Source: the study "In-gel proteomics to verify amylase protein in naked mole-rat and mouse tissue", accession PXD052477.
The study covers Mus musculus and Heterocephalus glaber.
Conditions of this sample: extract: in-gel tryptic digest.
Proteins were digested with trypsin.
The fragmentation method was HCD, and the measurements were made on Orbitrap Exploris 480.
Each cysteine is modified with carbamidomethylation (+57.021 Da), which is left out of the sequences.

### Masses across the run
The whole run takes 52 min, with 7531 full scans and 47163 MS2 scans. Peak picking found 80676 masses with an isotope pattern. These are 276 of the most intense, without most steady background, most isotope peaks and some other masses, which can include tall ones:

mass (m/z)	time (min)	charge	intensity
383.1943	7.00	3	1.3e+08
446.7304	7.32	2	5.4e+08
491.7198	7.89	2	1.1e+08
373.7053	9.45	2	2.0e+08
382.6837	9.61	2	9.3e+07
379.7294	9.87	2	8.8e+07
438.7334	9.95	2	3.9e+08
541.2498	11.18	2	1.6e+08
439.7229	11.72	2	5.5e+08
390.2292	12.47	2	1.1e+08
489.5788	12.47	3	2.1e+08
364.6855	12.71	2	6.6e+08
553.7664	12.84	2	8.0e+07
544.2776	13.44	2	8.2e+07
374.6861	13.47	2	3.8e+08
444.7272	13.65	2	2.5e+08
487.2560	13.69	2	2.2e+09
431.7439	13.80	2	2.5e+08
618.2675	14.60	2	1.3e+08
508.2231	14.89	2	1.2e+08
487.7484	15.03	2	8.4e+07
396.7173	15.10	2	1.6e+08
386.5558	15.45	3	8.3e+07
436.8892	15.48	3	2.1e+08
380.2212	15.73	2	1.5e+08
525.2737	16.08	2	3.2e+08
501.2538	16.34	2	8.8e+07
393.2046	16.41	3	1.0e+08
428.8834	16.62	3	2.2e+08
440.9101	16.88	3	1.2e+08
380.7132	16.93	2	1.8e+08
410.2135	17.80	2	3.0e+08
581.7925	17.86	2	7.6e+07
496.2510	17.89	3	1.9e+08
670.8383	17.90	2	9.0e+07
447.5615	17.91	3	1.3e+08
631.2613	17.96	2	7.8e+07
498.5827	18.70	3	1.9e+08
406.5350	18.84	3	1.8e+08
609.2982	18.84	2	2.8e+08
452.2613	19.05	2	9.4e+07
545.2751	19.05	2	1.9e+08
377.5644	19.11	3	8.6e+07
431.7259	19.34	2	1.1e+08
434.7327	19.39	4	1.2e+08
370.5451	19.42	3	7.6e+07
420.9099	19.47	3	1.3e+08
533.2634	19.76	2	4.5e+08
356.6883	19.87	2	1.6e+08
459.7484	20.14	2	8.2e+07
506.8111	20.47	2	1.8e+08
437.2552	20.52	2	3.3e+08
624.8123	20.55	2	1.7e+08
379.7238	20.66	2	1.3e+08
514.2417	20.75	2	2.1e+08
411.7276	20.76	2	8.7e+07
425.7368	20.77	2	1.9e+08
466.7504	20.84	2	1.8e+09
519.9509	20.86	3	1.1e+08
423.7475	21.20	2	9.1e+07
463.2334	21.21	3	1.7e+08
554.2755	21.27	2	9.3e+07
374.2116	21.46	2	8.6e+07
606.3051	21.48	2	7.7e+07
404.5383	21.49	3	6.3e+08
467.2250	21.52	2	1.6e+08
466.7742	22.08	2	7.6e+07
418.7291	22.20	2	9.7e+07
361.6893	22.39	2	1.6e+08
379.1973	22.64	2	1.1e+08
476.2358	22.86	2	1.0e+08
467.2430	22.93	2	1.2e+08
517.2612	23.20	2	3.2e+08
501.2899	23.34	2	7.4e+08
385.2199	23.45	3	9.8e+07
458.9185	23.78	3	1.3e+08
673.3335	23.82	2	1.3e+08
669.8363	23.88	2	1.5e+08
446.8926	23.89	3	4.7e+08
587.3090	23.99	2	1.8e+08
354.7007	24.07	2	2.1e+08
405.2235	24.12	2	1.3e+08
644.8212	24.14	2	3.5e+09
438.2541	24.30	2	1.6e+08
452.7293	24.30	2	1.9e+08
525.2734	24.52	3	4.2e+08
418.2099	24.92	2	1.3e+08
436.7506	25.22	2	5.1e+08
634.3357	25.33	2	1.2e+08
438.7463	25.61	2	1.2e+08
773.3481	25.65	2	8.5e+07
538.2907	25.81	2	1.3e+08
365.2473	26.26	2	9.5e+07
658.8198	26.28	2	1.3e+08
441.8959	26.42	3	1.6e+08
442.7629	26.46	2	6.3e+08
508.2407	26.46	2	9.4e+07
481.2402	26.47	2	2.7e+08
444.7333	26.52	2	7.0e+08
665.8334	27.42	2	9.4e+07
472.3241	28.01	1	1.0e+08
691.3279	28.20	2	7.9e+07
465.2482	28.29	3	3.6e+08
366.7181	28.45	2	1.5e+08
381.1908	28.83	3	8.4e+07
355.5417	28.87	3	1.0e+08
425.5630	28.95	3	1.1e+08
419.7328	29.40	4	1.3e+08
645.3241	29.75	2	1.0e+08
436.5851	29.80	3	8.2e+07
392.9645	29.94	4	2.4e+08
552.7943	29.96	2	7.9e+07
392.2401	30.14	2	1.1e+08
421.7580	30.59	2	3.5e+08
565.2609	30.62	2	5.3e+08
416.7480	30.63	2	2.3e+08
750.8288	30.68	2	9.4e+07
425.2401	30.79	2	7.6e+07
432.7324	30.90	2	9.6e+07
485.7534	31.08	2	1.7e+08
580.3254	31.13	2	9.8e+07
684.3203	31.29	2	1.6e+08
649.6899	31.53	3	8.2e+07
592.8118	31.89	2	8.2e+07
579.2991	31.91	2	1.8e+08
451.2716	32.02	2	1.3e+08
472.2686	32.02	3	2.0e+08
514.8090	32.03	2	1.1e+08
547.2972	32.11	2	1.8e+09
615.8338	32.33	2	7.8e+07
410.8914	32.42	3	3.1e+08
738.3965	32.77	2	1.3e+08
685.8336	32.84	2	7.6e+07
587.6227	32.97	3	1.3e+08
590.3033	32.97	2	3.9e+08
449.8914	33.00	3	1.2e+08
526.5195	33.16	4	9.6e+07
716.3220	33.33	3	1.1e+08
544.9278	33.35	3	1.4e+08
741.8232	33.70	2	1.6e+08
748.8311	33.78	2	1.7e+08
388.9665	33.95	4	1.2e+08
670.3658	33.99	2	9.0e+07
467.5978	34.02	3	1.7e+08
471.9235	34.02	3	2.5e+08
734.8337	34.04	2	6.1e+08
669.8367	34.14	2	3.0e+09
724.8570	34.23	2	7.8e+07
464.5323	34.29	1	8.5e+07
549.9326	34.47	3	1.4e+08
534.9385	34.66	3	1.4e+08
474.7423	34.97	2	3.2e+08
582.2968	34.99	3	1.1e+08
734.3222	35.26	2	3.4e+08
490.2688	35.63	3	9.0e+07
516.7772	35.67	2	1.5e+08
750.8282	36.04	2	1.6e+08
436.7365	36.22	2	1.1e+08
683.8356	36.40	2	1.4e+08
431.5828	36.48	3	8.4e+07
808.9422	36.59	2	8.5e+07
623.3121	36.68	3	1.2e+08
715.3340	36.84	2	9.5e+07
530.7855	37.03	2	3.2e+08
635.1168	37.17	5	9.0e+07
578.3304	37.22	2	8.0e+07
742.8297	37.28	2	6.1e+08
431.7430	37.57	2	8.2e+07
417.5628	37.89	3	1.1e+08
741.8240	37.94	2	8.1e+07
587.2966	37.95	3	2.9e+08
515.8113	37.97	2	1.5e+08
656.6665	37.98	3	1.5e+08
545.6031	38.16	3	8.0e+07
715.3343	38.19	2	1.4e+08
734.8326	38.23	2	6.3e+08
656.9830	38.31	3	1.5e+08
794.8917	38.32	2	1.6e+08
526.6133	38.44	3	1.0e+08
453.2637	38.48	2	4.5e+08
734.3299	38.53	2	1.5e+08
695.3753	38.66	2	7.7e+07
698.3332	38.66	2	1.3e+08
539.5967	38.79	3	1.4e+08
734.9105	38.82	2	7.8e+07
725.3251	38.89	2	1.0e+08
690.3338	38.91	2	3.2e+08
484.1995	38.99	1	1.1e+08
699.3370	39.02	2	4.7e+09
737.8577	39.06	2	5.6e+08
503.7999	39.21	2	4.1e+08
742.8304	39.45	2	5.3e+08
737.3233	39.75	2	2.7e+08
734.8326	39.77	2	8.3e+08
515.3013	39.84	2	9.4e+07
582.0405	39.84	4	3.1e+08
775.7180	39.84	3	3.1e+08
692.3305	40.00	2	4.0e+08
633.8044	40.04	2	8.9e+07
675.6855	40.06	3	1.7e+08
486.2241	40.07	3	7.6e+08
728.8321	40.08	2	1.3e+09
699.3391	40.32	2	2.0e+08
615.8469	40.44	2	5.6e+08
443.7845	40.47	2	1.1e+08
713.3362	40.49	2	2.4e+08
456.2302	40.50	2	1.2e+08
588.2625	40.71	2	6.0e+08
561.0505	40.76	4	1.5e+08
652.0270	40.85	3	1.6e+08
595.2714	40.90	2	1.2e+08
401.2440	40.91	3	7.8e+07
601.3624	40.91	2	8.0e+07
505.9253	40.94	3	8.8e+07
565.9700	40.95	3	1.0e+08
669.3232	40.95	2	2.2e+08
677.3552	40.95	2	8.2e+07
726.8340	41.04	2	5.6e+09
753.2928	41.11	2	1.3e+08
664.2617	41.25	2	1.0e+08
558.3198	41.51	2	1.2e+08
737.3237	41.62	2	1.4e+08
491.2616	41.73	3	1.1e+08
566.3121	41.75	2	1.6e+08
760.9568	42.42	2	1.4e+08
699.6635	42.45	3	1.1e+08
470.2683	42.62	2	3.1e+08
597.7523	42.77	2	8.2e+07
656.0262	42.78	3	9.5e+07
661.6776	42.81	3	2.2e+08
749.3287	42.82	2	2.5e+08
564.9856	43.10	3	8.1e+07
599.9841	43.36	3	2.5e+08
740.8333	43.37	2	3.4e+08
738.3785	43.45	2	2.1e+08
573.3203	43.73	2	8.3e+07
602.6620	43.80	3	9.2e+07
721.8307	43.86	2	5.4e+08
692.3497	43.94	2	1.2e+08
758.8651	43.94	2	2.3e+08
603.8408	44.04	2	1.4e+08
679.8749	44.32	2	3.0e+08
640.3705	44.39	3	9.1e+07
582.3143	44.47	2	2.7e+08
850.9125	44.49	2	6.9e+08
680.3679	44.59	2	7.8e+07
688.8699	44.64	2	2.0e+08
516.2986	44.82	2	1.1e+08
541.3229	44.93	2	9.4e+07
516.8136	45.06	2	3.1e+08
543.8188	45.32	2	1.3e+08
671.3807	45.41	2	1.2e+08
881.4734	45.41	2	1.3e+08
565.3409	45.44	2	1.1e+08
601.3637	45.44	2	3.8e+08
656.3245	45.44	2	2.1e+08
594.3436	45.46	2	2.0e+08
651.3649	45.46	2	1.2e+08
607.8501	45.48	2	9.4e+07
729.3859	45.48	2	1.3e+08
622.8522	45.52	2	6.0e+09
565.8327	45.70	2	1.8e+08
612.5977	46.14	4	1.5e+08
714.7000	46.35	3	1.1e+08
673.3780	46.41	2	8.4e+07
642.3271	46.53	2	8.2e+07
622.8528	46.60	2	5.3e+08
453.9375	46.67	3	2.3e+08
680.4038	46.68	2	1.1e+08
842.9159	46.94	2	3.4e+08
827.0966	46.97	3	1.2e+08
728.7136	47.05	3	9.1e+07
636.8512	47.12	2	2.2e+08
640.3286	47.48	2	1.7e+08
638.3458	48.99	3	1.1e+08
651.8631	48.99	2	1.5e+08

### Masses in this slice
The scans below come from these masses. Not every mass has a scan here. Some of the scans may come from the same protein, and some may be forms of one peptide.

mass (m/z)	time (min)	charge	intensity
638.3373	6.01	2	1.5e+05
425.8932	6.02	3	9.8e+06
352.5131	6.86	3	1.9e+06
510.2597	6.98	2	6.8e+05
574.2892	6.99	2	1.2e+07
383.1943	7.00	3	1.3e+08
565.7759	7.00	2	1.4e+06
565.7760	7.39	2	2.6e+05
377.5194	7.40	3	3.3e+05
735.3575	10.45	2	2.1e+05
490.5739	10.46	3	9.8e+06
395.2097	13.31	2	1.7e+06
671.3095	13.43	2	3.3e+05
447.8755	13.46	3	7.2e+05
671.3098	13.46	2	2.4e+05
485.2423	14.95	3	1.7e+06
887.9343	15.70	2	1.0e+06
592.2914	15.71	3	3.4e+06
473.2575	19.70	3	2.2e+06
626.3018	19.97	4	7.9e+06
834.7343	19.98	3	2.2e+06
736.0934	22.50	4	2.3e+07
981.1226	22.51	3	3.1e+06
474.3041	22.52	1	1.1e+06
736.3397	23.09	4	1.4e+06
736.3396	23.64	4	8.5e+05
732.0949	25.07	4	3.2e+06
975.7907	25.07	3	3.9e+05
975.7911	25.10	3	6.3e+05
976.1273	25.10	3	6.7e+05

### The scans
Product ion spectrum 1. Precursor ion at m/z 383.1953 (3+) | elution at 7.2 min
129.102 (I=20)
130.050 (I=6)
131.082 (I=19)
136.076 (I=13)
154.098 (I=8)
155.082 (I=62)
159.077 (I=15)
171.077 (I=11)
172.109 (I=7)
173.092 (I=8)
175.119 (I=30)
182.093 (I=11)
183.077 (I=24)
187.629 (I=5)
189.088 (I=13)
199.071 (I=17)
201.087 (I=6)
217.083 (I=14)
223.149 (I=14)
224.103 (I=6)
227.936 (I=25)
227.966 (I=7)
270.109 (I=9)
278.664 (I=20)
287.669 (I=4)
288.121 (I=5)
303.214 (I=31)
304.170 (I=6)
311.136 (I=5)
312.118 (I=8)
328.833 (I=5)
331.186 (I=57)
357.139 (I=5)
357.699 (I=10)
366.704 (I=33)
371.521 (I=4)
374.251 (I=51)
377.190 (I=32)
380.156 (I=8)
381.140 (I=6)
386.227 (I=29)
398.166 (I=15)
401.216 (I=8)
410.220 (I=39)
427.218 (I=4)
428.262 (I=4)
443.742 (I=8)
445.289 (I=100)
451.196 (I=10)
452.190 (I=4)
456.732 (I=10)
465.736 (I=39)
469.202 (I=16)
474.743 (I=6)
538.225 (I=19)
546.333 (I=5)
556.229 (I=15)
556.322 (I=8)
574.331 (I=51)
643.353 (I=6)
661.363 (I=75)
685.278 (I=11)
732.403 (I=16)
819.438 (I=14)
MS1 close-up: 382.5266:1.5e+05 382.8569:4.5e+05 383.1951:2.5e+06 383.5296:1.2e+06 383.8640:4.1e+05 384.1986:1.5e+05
ID: QAESASEAAKR - near certain, 99%
Source protein: B-cell receptor-associated protein (Bcap31, A0AAX6SFM9, Heterocephalus glaber)
Interpreted peaks: y1 175.119, y2 303.214, y3 374.251, y3(2+) 187.629, y4 445.289, y4(2+) 223.149, y5 574.331, y5(2+) 287.669, y6 661.363, y6(2+) 331.186, y7 732.403, y7(2+) 366.704, y8 819.438, y8(2+) 410.220, y9(2+) 474.743, y4-NH3 428.262, y5-H2O 556.322, y5-H2O(2+) 278.664, y6-H2O 643.353, y7-H2O(2+) 357.699, y8-H2O(2+) 401.216, y9-H2O(2+) 465.736, b2-H2O 182.093, b2-NH3 183.077, b3-H2O 311.136, b3-NH3 312.118, b4-H2O 398.166, b5-H2O 469.202, b7-H2O 685.278, a2 172.109, precursor-H2O(3+) 377.190, int(SA-CO) 131.082, int(SA) 159.077, int(AE-CO) 173.092, int(ES-CO) 189.088, int(ES-H2O) 199.071, int(AE) 201.087, int(ES) 217.083, int(AES-H2O) 270.109, int(AES) 288.121

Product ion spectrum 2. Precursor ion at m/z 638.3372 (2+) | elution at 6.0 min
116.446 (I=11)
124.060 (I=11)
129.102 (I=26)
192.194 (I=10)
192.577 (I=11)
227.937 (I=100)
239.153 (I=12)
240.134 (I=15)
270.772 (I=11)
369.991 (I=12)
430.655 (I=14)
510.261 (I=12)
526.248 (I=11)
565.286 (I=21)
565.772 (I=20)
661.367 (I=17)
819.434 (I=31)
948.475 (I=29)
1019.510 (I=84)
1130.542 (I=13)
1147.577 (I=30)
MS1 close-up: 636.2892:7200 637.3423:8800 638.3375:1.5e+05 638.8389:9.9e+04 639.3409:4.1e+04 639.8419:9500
ID: KQAESASEAAKR - very likely, 90%
Source protein: B-cell receptor-associated protein (Bcap31, A0AAX6SFM9, Heterocephalus glaber)
Interpreted peaks: y6 661.367, y8 819.434, y9 948.475, y10 1019.510, y10(2+) 510.261, y11 1147.577, y11-NH3 1130.542, y11-H2O(2+) 565.286, y11-NH3(2+) 565.772, b2-H2O 239.153, b2-NH3 240.134

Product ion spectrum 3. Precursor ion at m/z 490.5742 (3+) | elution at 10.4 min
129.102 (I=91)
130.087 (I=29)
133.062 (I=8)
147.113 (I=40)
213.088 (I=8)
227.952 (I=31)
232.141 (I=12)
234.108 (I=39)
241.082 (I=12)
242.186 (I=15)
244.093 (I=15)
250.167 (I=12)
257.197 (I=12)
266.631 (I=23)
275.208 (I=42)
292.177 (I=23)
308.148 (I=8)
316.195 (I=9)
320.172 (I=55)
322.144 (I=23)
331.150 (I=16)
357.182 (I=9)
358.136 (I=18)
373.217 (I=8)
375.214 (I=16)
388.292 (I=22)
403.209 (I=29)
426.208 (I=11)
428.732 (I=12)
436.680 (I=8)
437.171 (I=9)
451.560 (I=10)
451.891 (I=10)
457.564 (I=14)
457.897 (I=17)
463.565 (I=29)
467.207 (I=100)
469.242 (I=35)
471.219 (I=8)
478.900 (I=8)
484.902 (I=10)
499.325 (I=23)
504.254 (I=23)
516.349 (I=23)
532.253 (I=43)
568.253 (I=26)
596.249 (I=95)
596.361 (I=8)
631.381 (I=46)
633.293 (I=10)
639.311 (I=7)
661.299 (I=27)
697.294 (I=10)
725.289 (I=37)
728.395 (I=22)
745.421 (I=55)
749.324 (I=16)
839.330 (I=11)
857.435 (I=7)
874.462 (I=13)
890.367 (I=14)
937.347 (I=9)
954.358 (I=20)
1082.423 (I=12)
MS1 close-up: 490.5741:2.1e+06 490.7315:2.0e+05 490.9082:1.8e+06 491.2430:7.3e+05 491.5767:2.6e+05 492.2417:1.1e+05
ID: RYM[+15.9949]EENDQLKK - near certain, 99%
Source protein: B-cell receptor-associated protein (Bcap31, A0AAX6SFM9, Heterocephalus glaber)
Interpreted peaks: y1 147.113, y2 275.208, y3 388.292, y4 516.349, y5 631.381, y5(2+) 316.195, y6 745.421, y6(2+) 373.217, y7 874.462, b2 320.172, b3 467.207, b3(2+) 234.108, b4 596.249, b5 725.289, b6 839.330, b7 954.358, b8 1082.423, y1-H2O 129.102, y1-NH3 130.087, y2-H2O 257.197, y4-NH3 499.325, y4-NH3(2+) 250.167, y6-NH3 728.395, y7-NH3 857.435, y7-H2O(2+) 428.732, b3-CH4SO 403.209, b4-CH4SO 532.253, b5-CH4SO 661.299, b7-CH4SO 890.367, b7-NH3 937.347, a2 292.177, a4 568.253, a5 697.294, precursor-CH4SO(3+) 469.242, precursor-NH3(3+) 484.902, int(LK) 242.186, int(EN) 244.093, int(NDQ) 358.136, int(NDQL) 471.219

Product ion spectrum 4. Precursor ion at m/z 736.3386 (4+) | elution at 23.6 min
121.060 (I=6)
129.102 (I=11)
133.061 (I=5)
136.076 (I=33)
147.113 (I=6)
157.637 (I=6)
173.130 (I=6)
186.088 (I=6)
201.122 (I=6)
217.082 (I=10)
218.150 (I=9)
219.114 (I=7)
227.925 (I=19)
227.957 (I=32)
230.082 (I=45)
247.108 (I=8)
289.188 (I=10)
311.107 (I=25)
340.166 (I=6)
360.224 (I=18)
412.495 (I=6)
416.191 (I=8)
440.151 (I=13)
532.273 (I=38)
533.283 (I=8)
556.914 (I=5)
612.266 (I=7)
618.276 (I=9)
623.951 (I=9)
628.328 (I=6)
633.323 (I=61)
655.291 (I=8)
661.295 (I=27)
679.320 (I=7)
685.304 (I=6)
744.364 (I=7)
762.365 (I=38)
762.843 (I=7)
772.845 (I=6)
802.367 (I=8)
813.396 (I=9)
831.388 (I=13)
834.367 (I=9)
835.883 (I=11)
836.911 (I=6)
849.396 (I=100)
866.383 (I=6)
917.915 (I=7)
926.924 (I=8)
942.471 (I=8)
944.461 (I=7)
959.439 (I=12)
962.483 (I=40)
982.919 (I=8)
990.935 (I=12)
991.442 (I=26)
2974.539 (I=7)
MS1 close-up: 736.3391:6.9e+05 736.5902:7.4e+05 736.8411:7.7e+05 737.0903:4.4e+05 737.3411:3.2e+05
ID: YM[+15.9949]EEN[+0.9840]DQLKKGAAGDQGQLSETGDAAAK - toss-up, 45% or YM[+15.9949]EENDQ[+0.9840]LKKGAAGDQGQLSETGDAAAK - long shot, 30% or none of these - long shot, 25%
The fragments leave the site open.
Source protein: B-cell receptor-associated protein (Bcap31, A0AAX6SFM9, Heterocephalus glaber), if the peptide is right
Interpreted peaks (first sequence): y1 147.113, y2 218.150, y3 289.188, y4 360.224, y6 532.273, y7 633.323, y8 762.365, y9 849.396, y10 962.483, b2 311.107, b3 440.151, b15(2+) 834.367, b17(3+) 618.276, b18(2+) 990.935, y1-H2O 129.102, y2-NH3 201.122, y9-H2O 831.388, b2-CH4SO 247.108, int(QG) 186.088, int(SE) 217.082, imm(Y) 136.076, b18(2+) isotope 991.442

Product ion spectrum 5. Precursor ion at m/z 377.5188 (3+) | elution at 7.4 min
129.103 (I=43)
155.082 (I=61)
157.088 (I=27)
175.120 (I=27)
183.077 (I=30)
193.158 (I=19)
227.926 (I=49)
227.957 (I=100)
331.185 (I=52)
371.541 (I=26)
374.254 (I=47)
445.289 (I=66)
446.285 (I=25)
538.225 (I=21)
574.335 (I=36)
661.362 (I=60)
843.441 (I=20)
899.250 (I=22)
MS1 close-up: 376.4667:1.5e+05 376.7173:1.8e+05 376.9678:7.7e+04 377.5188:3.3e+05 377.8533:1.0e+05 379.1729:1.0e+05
Against scan 1, this peptide measures about 17.03 Da lighter. Shared peaks include that scan's y1, y3, y4, y5, y6 and y6(2+).
ID: [-17.0265]-QAESASEAAKR - near certain, 99%
Source protein: B-cell receptor-associated protein (Bcap31, A0AAX6SFM9, Heterocephalus glaber)
Interpreted peaks: y1 175.120, y3 374.254, y4 445.289, y5 574.335, y6 661.362, y6(2+) 331.185, b2 183.077, a2 155.082

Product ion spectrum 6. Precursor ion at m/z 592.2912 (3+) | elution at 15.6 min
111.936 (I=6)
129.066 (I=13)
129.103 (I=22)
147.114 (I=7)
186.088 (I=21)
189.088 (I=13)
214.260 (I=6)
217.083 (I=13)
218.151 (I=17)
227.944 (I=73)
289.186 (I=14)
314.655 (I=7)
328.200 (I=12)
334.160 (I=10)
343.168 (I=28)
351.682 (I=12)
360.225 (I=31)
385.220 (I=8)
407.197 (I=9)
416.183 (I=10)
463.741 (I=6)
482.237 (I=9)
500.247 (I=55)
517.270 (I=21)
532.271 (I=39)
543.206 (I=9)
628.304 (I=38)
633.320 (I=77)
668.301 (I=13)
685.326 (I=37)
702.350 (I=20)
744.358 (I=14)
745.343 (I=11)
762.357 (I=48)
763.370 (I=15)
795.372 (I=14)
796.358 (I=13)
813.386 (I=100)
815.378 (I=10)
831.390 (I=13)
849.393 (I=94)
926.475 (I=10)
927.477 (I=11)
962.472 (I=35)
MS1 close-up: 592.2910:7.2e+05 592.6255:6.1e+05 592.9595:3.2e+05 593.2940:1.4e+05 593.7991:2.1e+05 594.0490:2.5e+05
ID: KGAAGDQGQLSETGDAAAK - near certain, 99%
Source protein: B-cell receptor-associated protein (Bcap31, A0AAX6SFM9, Heterocephalus glaber)
Interpreted peaks: y1 147.114, y2 218.151, y3 289.186, y4 360.225, y6 532.271, y7 633.320, y8 762.357, y9 849.393, y10 962.472, y17(2+) 795.372, b4 328.200, b5 385.220, b6 500.247, b7 628.304, b7(2+) 314.655, b8 685.326, b8(2+) 343.168, b9 813.386, b9(2+) 407.197, b10 926.475, b10(2+) 463.741, y1-H2O 129.103, y8-H2O 744.358, y8-NH3 745.343, y9-H2O 831.390, y18-NH3(2+) 815.378, b6-H2O 482.237, b8-NH3 668.301, b8-H2O(2+) 334.160, b9-NH3 796.358, int(GA) 129.066, int(QG) 186.088, int(SE-CO) 189.088, int(SE) 217.083

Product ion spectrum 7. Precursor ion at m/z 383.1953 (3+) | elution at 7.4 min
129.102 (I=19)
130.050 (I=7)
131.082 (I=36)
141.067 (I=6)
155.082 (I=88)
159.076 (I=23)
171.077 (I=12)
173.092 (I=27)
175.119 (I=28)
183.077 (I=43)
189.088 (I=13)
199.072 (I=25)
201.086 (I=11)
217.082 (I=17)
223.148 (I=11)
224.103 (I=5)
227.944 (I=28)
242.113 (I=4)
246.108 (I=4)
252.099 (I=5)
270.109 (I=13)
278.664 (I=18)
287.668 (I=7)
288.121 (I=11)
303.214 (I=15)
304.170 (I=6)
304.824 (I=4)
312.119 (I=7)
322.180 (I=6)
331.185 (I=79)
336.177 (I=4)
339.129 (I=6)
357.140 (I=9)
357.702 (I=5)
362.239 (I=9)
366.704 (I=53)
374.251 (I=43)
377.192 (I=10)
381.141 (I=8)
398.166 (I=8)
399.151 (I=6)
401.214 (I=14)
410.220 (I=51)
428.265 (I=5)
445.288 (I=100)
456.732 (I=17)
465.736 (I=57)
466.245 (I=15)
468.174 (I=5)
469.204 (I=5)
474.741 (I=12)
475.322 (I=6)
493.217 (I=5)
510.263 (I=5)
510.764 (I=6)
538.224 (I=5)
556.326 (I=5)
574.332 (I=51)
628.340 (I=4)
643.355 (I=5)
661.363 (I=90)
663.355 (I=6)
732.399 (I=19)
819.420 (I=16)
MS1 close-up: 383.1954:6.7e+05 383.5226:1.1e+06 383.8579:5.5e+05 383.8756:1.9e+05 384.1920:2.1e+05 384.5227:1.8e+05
The same precursor as scan 1 and at about the same time. The peaks in common include that scan's y5, y5(2+), y6, y6(2+), y7, y7(2+), y8(2+) and y9(2+).
ID: QAESASEAAKR - near certain, 99%
Source protein: B-cell receptor-associated protein (Bcap31, A0AAX6SFM9, Heterocephalus glaber)
Interpreted peaks: y1 175.119, y2 303.214, y3 374.251, y4 445.288, y4(2+) 223.148, y5 574.332, y5(2+) 287.668, y6 661.363, y6(2+) 331.185, y7 732.399, y7(2+) 366.704, y8(2+) 410.220, y9(2+) 474.741, y10(2+) 510.263, y4-NH3 428.265, y5-H2O 556.326, y5-H2O(2+) 278.664, y6-H2O 643.355, y6-H2O(2+) 322.180, y7-H2O(2+) 357.702, y8-H2O(2+) 401.214, y9-H2O(2+) 465.736, b2-NH3 183.077, b3-NH3 312.119, b4-H2O 398.166, b4-NH3 399.151, b5-H2O 469.204, precursor-H2O(3+) 377.192, int(SA-CO) 131.082, int(SA-H2O) 141.067, int(SA) 159.076, int(AE-CO) 173.092, int(ES-CO) 189.088, int(ES-H2O) 199.072, int(AE) 201.086, int(ES) 217.082, int(SAS) 246.108, int(AES-H2O) 270.109, int(AES) 288.121, y10(2+) isotope 510.764

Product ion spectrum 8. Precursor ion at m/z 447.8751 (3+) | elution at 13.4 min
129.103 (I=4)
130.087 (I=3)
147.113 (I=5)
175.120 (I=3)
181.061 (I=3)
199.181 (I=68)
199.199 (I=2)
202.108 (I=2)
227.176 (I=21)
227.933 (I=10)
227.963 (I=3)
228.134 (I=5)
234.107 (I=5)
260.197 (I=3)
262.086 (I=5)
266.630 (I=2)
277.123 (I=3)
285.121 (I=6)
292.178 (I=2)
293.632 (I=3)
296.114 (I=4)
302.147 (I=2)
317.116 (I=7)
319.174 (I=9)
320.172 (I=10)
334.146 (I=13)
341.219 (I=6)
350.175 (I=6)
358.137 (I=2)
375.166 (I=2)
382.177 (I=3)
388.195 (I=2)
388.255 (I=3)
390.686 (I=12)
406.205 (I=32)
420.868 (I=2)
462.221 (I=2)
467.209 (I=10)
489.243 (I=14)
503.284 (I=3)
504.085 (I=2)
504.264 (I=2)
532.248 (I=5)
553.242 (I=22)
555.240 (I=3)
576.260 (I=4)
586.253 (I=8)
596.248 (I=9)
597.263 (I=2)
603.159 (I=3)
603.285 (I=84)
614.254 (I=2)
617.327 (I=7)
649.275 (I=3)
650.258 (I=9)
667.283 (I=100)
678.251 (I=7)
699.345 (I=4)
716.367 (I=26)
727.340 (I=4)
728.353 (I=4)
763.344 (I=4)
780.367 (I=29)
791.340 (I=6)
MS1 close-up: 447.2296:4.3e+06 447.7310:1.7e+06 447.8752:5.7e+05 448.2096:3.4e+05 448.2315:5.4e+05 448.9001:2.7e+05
Against scan 3, the neutral mass is about 128.10 Da lighter. The peaks in common include that scan's b2, b3, b3(2+), b4 and y1. Shifted by that mass: that scan's y3 to 260.197 (y2 here), y4 to 388.255 (y3 here), y5 to 503.284 (y4 here), y6 to 617.327 (y5 here).
ID: RYM[+15.9949]EENDQLK - very likely, 90%
Source protein: B-cell receptor-associated protein (Bcap31, A0AAX6SFM9, Heterocephalus glaber)
Interpreted peaks: y1 147.113, y2 260.197, y3 388.255, y4 503.284, y5 617.327, b2 320.172, b3 467.209, b3(2+) 234.107, b4 596.248, y1-H2O 129.103, y1-NH3 130.087, y6-H2O 728.353, b4-CH4SO 532.248, a2 292.178
Apparently also in the isolation window: ILNM[+15.9949]SSGR (2+, m/z 447.23): y1 175.120, b2 227.176, y3 319.174, b3 341.219, y4 406.205, y5 553.242, y6 667.283, y7 780.367

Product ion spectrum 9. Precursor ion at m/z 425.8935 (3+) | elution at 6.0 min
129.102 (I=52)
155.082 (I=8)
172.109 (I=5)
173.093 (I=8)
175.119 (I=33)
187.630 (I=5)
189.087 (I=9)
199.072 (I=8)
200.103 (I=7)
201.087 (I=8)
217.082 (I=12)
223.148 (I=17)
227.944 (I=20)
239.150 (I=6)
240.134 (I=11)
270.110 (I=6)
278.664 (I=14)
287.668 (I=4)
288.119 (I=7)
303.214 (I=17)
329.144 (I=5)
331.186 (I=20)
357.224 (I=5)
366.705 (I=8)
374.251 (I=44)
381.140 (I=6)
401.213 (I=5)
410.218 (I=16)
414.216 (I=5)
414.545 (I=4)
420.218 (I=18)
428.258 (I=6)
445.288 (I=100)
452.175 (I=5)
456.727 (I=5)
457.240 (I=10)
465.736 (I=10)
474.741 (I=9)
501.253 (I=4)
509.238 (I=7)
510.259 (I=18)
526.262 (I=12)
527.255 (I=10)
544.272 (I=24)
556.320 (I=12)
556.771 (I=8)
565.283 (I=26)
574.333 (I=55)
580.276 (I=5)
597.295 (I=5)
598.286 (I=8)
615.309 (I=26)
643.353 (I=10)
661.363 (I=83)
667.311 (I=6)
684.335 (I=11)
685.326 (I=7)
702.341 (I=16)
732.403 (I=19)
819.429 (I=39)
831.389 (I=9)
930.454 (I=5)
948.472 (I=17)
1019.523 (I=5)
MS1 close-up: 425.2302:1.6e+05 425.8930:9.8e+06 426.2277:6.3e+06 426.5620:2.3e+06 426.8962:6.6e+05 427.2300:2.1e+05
The same neutral mass as scan 2, at another charge and at about the same time. The peaks in common include scan 2's y6, y8, y9, y10 and y10(2+).
ID: KQAESASEAAKR - near certain, 99%
Source protein: B-cell receptor-associated protein (Bcap31, A0AAX6SFM9, Heterocephalus glaber)
Interpreted peaks: y1 175.119, y2 303.214, y3 374.251, y3(2+) 187.630, y4 445.288, y4(2+) 223.148, y5 574.333, y5(2+) 287.668, y6 661.363, y6(2+) 331.186, y7 732.403, y7(2+) 366.705, y8 819.429, y8(2+) 410.218, y9 948.472, y9(2+) 474.741, y10 1019.523, y10(2+) 510.259, b4 457.240, b5 544.272, b6 615.309, b7 702.341, b8 831.389, y3-NH3 357.224, y4-NH3 428.258, y5-H2O 556.320, y5-H2O(2+) 278.664, y6-H2O 643.353, y8-H2O(2+) 401.213, y9-H2O 930.454, y9-H2O(2+) 465.736, y10-H2O(2+) 501.253, y11-H2O(2+) 565.283, b2-H2O 239.150, b2-NH3 240.134, b5-H2O 526.262, b6-H2O 597.295, b6-NH3 598.286, b7-H2O 684.335, b7-NH3 685.326, precursor-NH3(3+) 420.218, int(QA-CO) 172.109, int(AE-CO) 173.093, int(ES-CO) 189.087, int(ES-H2O) 199.072, int(QA) 200.103, int(AE) 201.087, int(ES) 217.082, int(AES-H2O) 270.110, int(AES) 288.119, int(QAE) 329.144

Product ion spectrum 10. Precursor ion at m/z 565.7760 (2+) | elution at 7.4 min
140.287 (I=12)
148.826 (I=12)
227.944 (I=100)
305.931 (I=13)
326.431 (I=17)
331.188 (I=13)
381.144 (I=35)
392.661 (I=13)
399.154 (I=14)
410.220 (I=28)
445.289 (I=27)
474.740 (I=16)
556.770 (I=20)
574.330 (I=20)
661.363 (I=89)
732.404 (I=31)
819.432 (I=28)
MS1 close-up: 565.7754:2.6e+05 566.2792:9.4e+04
Same neutral mass as scan 5, in a different charge state and at about the same time. Recurring here: scan 5's y4, y5, y6 and y6(2+).
ID: [-17.0265]-QAESASEAAKR - near certain, 99%
Source protein: B-cell receptor-associated protein (Bcap31, A0AAX6SFM9, Heterocephalus glaber)
Interpreted peaks: y4 445.289, y5 574.330, y6 661.363, y6(2+) 331.188, y7 732.404, y8 819.432, y8(2+) 410.220, y9(2+) 474.740, b4 399.154, b4-H2O 381.144, precursor-H2O(2+) 556.770

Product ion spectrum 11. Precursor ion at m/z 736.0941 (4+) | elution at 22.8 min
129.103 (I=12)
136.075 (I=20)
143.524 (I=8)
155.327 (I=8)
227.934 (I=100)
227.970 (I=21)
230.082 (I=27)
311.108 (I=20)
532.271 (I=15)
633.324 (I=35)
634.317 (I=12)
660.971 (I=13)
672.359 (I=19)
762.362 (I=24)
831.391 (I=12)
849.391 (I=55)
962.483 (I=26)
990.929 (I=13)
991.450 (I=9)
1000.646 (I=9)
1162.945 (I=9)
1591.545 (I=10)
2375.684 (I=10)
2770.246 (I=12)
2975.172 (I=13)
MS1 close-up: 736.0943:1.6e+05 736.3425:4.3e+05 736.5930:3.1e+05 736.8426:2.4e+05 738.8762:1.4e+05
Compared with scan 6, the neutral mass is about 1166.50 Da heavier. Shared peaks include scan 6's y6, y7, y8, y9 and y10.
ID: YM[+15.9949]EENDQLKKGAAGDQGQLSETGDAAAK - toss-up, 60% or none of these - toss-up, 40%
Source protein: B-cell receptor-associated protein (Bcap31, A0AAX6SFM9, Heterocephalus glaber), if the peptide is right
Interpreted peaks: y6 532.271, y7 633.324, y8 762.362, y9 849.391, y10 962.483, b2 311.108, y1-H2O 129.103, y9-H2O 831.391, imm(Y) 136.075

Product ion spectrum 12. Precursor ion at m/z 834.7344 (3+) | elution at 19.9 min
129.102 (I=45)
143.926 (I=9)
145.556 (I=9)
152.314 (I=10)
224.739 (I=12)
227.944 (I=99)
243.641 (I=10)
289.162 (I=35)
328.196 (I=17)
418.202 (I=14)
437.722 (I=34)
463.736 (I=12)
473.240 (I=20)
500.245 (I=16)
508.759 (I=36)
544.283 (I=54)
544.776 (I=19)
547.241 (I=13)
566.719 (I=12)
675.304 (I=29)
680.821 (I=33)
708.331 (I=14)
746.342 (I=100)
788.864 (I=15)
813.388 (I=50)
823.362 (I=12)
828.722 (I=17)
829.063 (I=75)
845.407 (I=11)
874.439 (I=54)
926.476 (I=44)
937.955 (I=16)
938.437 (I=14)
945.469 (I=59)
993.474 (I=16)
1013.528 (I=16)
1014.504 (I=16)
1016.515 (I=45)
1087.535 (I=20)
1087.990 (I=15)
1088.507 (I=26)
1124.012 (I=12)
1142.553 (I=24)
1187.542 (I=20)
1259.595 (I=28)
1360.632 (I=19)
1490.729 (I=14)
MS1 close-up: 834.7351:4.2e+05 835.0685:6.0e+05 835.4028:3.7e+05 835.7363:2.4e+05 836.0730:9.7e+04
Compared with scan 6, this peptide measures about 727.33 Da heavier. Recurring here: that scan's b4, b6, b9, b10 and b10(2+). Shifted by that mass: scan 6's y1 to 874.439 (y7 here), y2 to 945.469 (y8 here), y3 to 1016.515 (y9 here), y4 to 1087.535 (y10 here), y6 to 1259.595 (y12 here).
ID: KGAAGDQGQLSETGDAAAKAQEENR - near certain, 99%
Source protein: B-cell receptor-associated protein (Bcap31, A0AAX6SFM9, Heterocephalus glaber)
Interpreted peaks: y2 289.162, y3 418.202, y4 547.241, y5 675.304, y6 746.342, y7 874.439, y7(2+) 437.722, y8 945.469, y8(2+) 473.240, y9 1016.515, y9(2+) 508.759, y10 1087.535, y10(2+) 544.283, y12 1259.595, y13 1360.632, y13(2+) 680.821, y15(2+) 788.864, y16(2+) 845.407, y18(2+) 937.955, y21(2+) 1087.990, y24(2+) 1187.542, b4 328.196, b6 500.245, b9 813.388, b10 926.476, b10(2+) 463.736, b12 1142.553, b15(2+) 708.331, y19-NH3(2+) 993.474, precursor-H2O(3+) 828.722, precursor-NH3(3+) 829.063

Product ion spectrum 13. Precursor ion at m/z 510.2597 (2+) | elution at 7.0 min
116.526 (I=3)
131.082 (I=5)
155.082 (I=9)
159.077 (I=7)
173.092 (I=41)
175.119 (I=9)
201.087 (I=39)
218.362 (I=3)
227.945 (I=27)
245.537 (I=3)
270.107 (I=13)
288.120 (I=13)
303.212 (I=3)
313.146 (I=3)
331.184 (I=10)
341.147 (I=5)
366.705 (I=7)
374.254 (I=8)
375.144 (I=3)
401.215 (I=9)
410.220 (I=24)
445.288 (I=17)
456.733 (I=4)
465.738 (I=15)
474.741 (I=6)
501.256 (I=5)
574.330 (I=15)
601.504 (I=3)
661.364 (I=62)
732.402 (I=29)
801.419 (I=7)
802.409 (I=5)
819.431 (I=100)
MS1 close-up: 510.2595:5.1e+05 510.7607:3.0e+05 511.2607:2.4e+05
Against scan 1, this peptide measures about 128.06 Da lighter. The two peak together, so the shorter may have broken off the longer in the ion source. Shared peaks include that scan's y5, y6, y6(2+), y7, y7(2+), y8, y8(2+) and y9(2+).
ID: AESASEAAKR - near certain, 99%
Source protein: B-cell receptor-associated protein (Bcap31, A0AAX6SFM9, Heterocephalus glaber)
Interpreted peaks: y1 175.119, y2 303.212, y3 374.254, y4 445.288, y5 574.330, y6 661.364, y6(2+) 331.184, y7 732.402, y7(2+) 366.705, y8 819.431, y8(2+) 410.220, y9(2+) 474.741, b2 201.087, b3 288.120, y8-H2O 801.419, y8-NH3 802.409, y8-H2O(2+) 401.215, y9-H2O(2+) 465.738, b3-H2O 270.107, b4-H2O 341.147, a2 173.092, precursor-H2O(2+) 501.256, int(SA-CO) 131.082, int(SA) 159.077

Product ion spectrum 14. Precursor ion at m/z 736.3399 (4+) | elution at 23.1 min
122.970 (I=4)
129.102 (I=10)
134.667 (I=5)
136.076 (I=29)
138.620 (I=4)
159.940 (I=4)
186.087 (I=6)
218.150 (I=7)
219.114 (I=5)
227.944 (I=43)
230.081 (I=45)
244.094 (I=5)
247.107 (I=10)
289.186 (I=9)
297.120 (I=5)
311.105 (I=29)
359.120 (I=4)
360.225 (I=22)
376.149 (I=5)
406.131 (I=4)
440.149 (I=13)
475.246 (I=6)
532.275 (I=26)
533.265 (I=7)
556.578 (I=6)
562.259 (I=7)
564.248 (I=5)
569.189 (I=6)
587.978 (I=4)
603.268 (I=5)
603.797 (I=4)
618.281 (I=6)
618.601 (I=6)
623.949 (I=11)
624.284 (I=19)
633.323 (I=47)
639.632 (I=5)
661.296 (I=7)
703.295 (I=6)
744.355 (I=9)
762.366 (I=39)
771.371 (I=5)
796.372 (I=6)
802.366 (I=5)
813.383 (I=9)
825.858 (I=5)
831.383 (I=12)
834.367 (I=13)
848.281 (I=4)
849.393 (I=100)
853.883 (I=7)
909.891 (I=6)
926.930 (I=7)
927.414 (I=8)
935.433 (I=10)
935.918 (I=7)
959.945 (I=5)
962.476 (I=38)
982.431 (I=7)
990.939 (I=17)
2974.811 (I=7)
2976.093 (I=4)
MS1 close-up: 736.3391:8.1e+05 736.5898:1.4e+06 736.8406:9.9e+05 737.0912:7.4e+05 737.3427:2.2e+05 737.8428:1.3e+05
ID: YM[+15.9949]EEN[+0.9840]DQLKKGAAGDQGQLSETGDAAAK - toss-up, 50% or YM[+15.9949]EENDQ[+0.9840]LKKGAAGDQGQLSETGDAAAK - toss-up, 40% or none of these - long shot, 10%
The fragments leave the site open.
Source protein: B-cell receptor-associated protein (Bcap31, A0AAX6SFM9, Heterocephalus glaber)
Interpreted peaks (first sequence): y2 218.150, y3 289.186, y4 360.225, y5 475.246, y6 532.275, y7 633.323, y8 762.366, y9 849.393, y10 962.476, b2 311.105, b3 440.149, b4 569.189, b15(2+) 834.367, b15(3+) 556.578, b17(3+) 618.281, b18(2+) 990.939, y1-H2O 129.102, y8-H2O 744.355, y9-H2O 831.383, b2-CH4SO 247.107, b3-CH4SO 376.149, b15-NH3(2+) 825.858, b18-NH3(2+) 982.431, int(QG) 186.087, int(DQ) 244.094, int(N[+0.9840]DQ) 359.120, int(M[+15.9949]EE) 406.131, imm(Y) 136.076

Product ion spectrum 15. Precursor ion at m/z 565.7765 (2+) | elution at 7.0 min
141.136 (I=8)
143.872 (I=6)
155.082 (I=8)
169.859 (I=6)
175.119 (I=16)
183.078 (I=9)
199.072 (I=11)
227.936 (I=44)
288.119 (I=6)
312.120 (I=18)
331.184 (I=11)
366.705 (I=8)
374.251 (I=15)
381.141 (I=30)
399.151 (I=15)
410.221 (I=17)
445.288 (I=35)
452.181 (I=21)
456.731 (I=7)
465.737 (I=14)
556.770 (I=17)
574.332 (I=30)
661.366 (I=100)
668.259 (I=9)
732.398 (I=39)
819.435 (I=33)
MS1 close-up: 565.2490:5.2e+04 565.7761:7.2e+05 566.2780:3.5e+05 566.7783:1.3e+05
The same precursor as scan 10 and at about the same time. Recurring here: scan 10's b4, y4, y5, y6, y6(2+), y7, y8 and y8(2+).
ID: [-17.0265]-QAESASEAAKR - near certain, 99%
Source protein: B-cell receptor-associated protein (Bcap31, A0AAX6SFM9, Heterocephalus glaber)
Interpreted peaks: y1 175.119, y3 374.251, y4 445.288, y5 574.332, y6 661.366, y6(2+) 331.184, y7 732.398, y7(2+) 366.705, y8 819.435, y8(2+) 410.221, b2 183.078, b3 312.120, b4 399.151, y9-H2O(2+) 465.737, b4-H2O 381.141, b5-H2O 452.181, b7-H2O 668.259, a2 155.082, precursor-H2O(2+) 556.770, int(AES) 288.119

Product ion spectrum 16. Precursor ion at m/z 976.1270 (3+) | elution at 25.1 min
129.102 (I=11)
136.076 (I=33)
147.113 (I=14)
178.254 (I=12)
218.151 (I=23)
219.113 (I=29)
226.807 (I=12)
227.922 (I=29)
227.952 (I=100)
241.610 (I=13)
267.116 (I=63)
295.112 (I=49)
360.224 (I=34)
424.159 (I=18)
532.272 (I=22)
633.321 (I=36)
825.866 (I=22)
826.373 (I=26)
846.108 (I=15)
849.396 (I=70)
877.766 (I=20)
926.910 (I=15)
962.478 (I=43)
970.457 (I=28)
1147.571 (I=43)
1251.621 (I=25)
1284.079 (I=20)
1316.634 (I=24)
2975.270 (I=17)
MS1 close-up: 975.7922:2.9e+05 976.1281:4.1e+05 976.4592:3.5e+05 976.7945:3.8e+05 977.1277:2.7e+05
ID: YMEENDQLKKGAAGDQGQLSETGDAAAK at M+1 - very likely, 85% or none of these - long shot, 15%
Source protein: B-cell receptor-associated protein (Bcap31, A0AAX6SFM9, Heterocephalus glaber)
Interpreted peaks: y1 147.113, y2 218.151, y4 360.224, y6 532.272, y7 633.321, y9 849.396, y10 962.478, y12 1147.571, y25(2+) 1251.621, b2 295.112, b3 424.159, b15(2+) 825.866, y1-H2O 129.102, a2 267.116, imm(Y) 136.076, b15(2+) isotope 826.373

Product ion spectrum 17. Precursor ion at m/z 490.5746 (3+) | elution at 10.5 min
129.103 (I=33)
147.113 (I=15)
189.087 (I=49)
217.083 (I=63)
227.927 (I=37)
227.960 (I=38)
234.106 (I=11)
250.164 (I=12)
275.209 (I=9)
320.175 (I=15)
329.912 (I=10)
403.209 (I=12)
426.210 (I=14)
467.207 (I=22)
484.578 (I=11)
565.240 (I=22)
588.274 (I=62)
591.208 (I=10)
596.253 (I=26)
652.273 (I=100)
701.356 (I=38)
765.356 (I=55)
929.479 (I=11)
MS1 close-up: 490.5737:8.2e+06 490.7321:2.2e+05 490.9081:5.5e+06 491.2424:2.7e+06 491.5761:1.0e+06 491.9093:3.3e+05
The same precursor as scan 3 and at about the same time. The peaks in common include scan 3's b2, b3, b3(2+), b4, y1 and y2.
ID: RYM[+15.9949]EENDQLKK - near certain, 99%
Source protein: B-cell receptor-associated protein (Bcap31, A0AAX6SFM9, Heterocephalus glaber)
Interpreted peaks: y1 147.113, y2 275.209, b2 320.175, b3 467.207, b3(2+) 234.106, b4 596.253, y1-H2O 129.103, y4-NH3(2+) 250.164, b3-CH4SO 403.209, precursor-H2O(3+) 484.578

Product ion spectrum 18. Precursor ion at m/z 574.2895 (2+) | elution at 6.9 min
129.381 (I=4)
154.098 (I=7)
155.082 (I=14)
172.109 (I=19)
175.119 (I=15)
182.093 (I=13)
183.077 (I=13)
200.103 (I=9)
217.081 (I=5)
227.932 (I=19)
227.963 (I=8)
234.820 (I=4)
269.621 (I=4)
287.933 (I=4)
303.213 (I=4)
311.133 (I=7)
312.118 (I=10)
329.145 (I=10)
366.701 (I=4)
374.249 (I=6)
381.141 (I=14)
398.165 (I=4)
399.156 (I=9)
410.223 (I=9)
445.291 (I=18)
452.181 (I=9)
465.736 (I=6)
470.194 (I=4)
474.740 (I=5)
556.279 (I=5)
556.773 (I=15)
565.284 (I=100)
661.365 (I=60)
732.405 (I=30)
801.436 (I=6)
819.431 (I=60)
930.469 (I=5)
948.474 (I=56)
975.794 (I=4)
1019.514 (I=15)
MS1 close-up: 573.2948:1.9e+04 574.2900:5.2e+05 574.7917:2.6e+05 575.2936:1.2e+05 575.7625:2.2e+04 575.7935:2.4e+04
Same neutral mass as scan 1, at another charge and at about the same time. Shared peaks include that scan's y3, y4, y6, y7, y7(2+), y8, y8(2+) and y9(2+).
ID: QAESASEAAKR - near certain, 99%
Source protein: B-cell receptor-associated protein (Bcap31, A0AAX6SFM9, Heterocephalus glaber)
Interpreted peaks: y1 175.119, y2 303.213, y3 374.249, y4 445.291, y6 661.365, y7 732.405, y7(2+) 366.701, y8 819.431, y8(2+) 410.223, y9 948.474, y9(2+) 474.740, y10 1019.514, b2 200.103, b3 329.145, y8-H2O 801.436, y9-H2O 930.469, y9-H2O(2+) 465.736, b2-H2O 182.093, b2-NH3 183.077, b3-H2O 311.133, b3-NH3 312.118, b4-H2O 398.165, b4-NH3 399.156, b5-NH3 470.194, a2 172.109, precursor-H2O(2+) 565.284, int(ES) 217.081

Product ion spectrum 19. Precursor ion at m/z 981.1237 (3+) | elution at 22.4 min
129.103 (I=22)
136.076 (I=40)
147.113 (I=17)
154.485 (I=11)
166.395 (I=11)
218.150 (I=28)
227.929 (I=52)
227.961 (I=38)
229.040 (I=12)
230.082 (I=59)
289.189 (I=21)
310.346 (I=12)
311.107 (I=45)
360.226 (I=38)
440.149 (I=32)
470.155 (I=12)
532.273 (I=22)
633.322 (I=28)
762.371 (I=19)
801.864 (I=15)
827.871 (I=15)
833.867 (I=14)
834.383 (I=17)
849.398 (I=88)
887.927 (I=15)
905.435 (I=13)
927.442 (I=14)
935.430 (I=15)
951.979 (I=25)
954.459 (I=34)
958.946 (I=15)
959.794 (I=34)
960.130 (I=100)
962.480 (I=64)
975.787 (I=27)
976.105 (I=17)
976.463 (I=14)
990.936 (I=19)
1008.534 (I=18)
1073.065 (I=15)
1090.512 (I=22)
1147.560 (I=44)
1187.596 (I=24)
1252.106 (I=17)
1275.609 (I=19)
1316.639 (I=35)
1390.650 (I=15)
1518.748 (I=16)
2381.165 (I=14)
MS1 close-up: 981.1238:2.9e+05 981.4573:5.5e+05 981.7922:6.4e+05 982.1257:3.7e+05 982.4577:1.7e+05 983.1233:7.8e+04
Against scan 6, this peptide measures about 1166.50 Da heavier. The peaks in common include scan 6's y2, y3, y4, y6, y7, y8, y9 and y10.
ID: YM[+15.9949]EENDQLKKGAAGDQGQLSETGDAAAK - near certain, 99%
Source protein: B-cell receptor-associated protein (Bcap31, A0AAX6SFM9, Heterocephalus glaber)
Interpreted peaks: y1 147.113, y2 218.150, y3 289.189, y4 360.226, y6 532.273, y7 633.322, y8 762.371, y9 849.398, y10 962.480, y12 1147.560, y13 1275.609, y14 1390.650, y19(2+) 887.927, y20(2+) 951.979, y21(2+) 1008.534, b2 311.107, b3 440.149, b15(2+) 833.867, b20(2+) 1090.512, y1-H2O 129.103, precursor-CH4SO(3+) 959.794, imm(Y) 136.076, precursor-CH4SO(3+) isotope 960.130

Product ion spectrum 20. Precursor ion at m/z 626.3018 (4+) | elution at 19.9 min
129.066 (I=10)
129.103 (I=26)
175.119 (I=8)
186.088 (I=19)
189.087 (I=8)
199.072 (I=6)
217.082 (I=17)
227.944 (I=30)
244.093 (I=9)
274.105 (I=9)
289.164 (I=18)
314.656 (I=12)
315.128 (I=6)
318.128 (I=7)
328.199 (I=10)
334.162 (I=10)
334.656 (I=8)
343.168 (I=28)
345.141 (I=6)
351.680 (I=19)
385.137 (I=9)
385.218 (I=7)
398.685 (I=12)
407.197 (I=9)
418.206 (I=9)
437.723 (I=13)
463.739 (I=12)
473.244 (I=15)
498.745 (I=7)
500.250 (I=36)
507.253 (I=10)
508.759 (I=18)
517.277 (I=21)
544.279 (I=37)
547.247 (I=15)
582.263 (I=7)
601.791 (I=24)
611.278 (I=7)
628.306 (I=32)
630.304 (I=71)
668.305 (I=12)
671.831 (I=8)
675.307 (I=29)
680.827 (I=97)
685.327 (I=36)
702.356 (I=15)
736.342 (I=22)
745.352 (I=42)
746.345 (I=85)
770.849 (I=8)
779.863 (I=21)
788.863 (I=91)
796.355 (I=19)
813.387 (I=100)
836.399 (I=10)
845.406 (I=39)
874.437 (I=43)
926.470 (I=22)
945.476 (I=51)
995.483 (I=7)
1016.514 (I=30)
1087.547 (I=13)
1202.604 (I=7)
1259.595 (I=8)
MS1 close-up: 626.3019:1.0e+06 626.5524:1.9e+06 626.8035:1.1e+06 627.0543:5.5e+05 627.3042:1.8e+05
Same neutral mass as scan 12, at another charge and at about the same time. The peaks in common include that scan's y9, y9(2+), y10, y10(2+), y12, y13(2+), y15(2+) and y16(2+).
ID: KGAAGDQGQLSETGDAAAKAQEENR - near certain, 99%
Source protein: B-cell receptor-associated protein (Bcap31, A0AAX6SFM9, Heterocephalus glaber)
Interpreted peaks: y1 175.119, y2 289.164, y3 418.206, y4 547.247, y5 675.307, y6 746.345, y7 874.437, y7(2+) 437.723, y8 945.476, y8(2+) 473.244, y9 1016.514, y9(2+) 508.759, y10 1087.547, y10(2+) 544.279, y11(2+) 601.791, y12 1259.595, y12(2+) 630.304, y13(2+) 680.827, y14(2+) 745.352, y15(2+) 788.863, y16(2+) 845.406, b4 328.199, b5 385.218, b6 500.250, b7 628.306, b7(2+) 314.656, b8 685.327, b8(2+) 343.168, b9 813.387, b9(2+) 407.197, b10 926.470, b10(2+) 463.739, b11(2+) 507.253, y14-H2O(2+) 736.342, y15-H2O(2+) 779.863, y16-H2O(2+) 836.399, b7-NH3 611.278, b8-NH3 668.305, b8-H2O(2+) 334.162, b8-NH3(2+) 334.656, b9-NH3 796.355, b9-NH3(2+) 398.685, b11-H2O 995.483, b11-NH3(2+) 498.745, b17-NH3(2+) 770.849, int(GA) 129.066, int(QG) 186.088, int(SE-CO) 189.087, int(SE-H2O) 199.072, int(SE) 217.082, int(DQ) 244.093, int(TGD) 274.105, int(AAGD) 315.128, int(SET) 318.128, int(TGDA) 345.141

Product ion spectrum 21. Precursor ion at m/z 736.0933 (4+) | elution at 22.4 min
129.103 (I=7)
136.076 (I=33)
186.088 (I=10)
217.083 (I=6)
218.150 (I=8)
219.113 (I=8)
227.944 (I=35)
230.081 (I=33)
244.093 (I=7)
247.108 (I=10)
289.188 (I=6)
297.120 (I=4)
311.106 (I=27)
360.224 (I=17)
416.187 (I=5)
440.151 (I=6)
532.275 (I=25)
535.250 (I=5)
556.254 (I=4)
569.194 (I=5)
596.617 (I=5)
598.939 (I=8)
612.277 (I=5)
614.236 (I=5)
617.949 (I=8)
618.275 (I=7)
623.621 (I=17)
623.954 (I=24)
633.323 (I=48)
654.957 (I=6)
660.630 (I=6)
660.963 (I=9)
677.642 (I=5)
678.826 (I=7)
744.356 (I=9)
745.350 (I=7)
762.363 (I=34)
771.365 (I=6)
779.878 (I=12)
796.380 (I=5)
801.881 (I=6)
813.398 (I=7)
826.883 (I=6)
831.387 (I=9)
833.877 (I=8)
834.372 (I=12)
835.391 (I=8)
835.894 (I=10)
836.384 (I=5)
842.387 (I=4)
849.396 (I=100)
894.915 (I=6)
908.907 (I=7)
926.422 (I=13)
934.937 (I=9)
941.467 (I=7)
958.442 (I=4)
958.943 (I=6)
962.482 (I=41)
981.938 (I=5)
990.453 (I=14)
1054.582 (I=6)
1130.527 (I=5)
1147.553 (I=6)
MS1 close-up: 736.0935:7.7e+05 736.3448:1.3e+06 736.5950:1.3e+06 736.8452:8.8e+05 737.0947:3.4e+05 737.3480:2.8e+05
Same neutral mass as scan 19, at another charge and at about the same time. Recurring here: that scan's y3, y4, y6, y7, y8, y9, y10 and y12.
ID: YM[+15.9949]EENDQLKKGAAGDQGQLSETGDAAAK - near certain, 99%
Source protein: B-cell receptor-associated protein (Bcap31, A0AAX6SFM9, Heterocephalus glaber)
Interpreted peaks: y2 218.150, y3 289.188, y4 360.224, y6 532.275, y7 633.323, y8 762.363, y9 849.396, y10 962.482, y12 1147.553, b2 311.106, b3 440.151, b4 569.194, b15(2+) 833.877, b15(3+) 556.254, b16(3+) 598.939, b17(2+) 926.422, b17(3+) 617.949, b18(2+) 990.453, b18(3+) 660.630, y1-H2O 129.103, y8-H2O 744.356, y8-NH3 745.350, y9-H2O 831.387, y12-NH3 1130.527, b2-CH4SO 247.108, b18-NH3(2+) 981.938, int(QG) 186.088, int(SE) 217.083, int(EN) 244.093, imm(Y) 136.076, b18(3+) isotope 660.963, b15(2+) isotope 834.372

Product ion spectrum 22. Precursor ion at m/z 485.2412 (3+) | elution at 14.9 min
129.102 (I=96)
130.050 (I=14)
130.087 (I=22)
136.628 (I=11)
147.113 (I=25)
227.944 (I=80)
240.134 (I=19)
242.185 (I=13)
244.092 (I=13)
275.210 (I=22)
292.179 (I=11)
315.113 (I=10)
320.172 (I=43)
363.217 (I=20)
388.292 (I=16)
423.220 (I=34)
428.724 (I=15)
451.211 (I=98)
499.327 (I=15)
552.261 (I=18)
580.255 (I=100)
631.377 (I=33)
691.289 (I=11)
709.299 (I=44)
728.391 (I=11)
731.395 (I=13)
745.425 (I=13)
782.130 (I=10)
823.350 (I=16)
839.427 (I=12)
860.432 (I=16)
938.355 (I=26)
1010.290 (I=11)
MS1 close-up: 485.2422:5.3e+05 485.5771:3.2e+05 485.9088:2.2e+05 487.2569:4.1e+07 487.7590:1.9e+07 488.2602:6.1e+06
Compared with scan 3, the neutral mass is about 16.00 Da lighter. Shared peaks include scan 3's b2, y1, y2, y3, y5 and y6. Shifted by that mass: scan 3's b3 to 451.211, b4 to 580.255, b5 to 709.299, b6 to 823.350, b7 to 938.355.
ID: RYMEENDQLKK - near certain, 99%
Source protein: B-cell receptor-associated protein (Bcap31, A0AAX6SFM9, Heterocephalus glaber)
Interpreted peaks: y1 147.113, y2 275.210, y3 388.292, y5 631.377, y6 745.425, b2 320.172, b3 451.211, b4 580.255, b5 709.299, b6 823.350, b7 938.355, y1-H2O 129.102, y1-NH3 130.087, y4-NH3 499.327, y6-NH3 728.391, y7-H2O(2+) 428.724, b5-H2O 691.289, a2 292.179, a3 423.220, a4 552.261, int(LK) 242.185, int(EN) 244.092

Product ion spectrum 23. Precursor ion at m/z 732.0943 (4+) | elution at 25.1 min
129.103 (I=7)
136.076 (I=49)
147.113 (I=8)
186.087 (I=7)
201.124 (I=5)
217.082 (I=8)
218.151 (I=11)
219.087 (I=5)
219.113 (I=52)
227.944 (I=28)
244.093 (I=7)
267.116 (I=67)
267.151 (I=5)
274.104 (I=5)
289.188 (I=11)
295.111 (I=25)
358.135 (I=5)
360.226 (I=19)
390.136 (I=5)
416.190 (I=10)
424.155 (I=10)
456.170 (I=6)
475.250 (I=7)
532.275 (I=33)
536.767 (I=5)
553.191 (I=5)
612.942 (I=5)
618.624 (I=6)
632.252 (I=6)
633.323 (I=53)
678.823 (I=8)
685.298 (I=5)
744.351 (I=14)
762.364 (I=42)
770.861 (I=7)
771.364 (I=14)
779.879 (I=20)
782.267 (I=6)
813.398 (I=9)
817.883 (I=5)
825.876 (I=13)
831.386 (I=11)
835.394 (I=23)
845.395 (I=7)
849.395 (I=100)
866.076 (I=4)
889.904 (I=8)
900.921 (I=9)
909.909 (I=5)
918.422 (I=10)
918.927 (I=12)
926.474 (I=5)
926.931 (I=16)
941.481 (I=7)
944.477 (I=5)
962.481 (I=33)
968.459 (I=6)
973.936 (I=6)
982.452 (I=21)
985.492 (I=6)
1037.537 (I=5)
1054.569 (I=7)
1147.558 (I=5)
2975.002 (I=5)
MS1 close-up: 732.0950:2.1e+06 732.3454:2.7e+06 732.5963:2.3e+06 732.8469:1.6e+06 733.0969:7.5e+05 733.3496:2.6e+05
Relative to scan 21, this peptide measures about 16.00 Da lighter. The peaks in common include scan 21's y3, y4, y6, y7, y8, y9, y10 and y12. Shifted by that mass, divided by the ion's charge: scan 21's b2 to 295.111, b3 to 424.155, b4 to 553.191, b15(2+) to 825.876, b17(2+) to 918.422.
ID: YMEENDQLKKGAAGDQGQLSETGDAAAK - near certain, 99%
Source protein: B-cell receptor-associated protein (Bcap31, A0AAX6SFM9, Heterocephalus glaber)
Interpreted peaks: y1 147.113, y2 218.151, y3 289.188, y4 360.226, y5 475.250, y6 532.275, y7 633.323, y8 762.364, y9 849.395, y10 962.481, y12 1147.558, b2 295.111, b3 424.155, b4 553.191, b6 782.267, b15(2+) 825.876, b16(2+) 889.904, b17(2+) 918.422, b18(2+) 982.452, y1-H2O 129.103, y2-NH3 201.124, y8-H2O 744.351, y9-H2O 831.386, y9-H2O(2+) 416.190, y10-H2O 944.477, y11-H2O(2+) 536.767, b17-NH3(2+) 909.909, b18-NH3(2+) 973.936, a2 267.116, int(QG) 186.087, int(SE) 217.082, int(EN) 244.093, int(TGD) 274.104, int(NDQ) 358.135, int(MEE) 390.136, imm(Y) 136.076, b17(2+) isotope 918.927

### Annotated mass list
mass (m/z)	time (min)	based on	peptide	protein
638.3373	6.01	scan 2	KQAESASEAAKR	Bcap31
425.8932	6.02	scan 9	KQAESASEAAKR	Bcap31
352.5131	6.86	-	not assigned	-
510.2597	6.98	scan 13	AESASEAAKR	Bcap31
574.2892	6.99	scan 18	QAESASEAAKR	Bcap31
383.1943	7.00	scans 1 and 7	QAESASEAAKR	Bcap31
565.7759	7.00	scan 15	[-17.0265]-QAESASEAAKR	Bcap31
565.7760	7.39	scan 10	[-17.0265]-QAESASEAAKR	Bcap31
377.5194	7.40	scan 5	[-17.0265]-QAESASEAAKR	Bcap31
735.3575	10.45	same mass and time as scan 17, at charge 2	RYM[+15.9949]EENDQLKK	Bcap31
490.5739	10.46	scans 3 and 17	RYM[+15.9949]EENDQLKK	Bcap31
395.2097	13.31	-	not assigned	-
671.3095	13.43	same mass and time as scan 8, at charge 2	RYM[+15.9949]EENDQLK	Bcap31
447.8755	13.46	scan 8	RYM[+15.9949]EENDQLK	Bcap31
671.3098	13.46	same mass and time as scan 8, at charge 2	RYM[+15.9949]EENDQLK	Bcap31
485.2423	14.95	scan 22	RYMEENDQLKK	Bcap31
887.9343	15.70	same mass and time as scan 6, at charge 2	KGAAGDQGQLSETGDAAAK	Bcap31
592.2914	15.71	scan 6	KGAAGDQGQLSETGDAAAK	Bcap31
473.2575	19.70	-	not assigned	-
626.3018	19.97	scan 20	KGAAGDQGQLSETGDAAAKAQEENR	Bcap31
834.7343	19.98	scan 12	KGAAGDQGQLSETGDAAAKAQEENR	Bcap31
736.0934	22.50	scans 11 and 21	YM[+15.9949]EENDQLKKGAAGDQGQLSETGDAAAK	Bcap31
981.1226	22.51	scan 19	YM[+15.9949]EENDQLKKGAAGDQGQLSETGDAAAK	Bcap31
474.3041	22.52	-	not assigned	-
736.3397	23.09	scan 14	YM[+15.9949]EEN[+0.9840]DQLKKGAAGDQGQLSETGDAAAK (site uncertain)	Bcap31
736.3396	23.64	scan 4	YM[+15.9949]EEN[+0.9840]DQLKKGAAGDQGQLSETGDAAAK (only a guess)	Bcap31, if the peptide is right
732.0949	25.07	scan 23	YMEENDQLKKGAAGDQGQLSETGDAAAK	Bcap31
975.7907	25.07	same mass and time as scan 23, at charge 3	YMEENDQLKKGAAGDQGQLSETGDAAAK	Bcap31
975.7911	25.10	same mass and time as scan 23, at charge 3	YMEENDQLKKGAAGDQGQLSETGDAAAK	Bcap31
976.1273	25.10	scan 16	YMEENDQLKKGAAGDQGQLSETGDAAAK at M+1	Bcap31

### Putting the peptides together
- Scans 1, 2, 3, 5, 6, 7, 8, 9, 10, 12, 13, 14, 15, 16, 17, 18, 19, 20, 21, 22 and 23: 8 peptides of B-cell receptor-associated protein (Bcap31, A0AAX6SFM9, Heterocephalus glaber). These scans cover residues 160-205 of its 269 residues. Scans 4 and 11 may belong here too.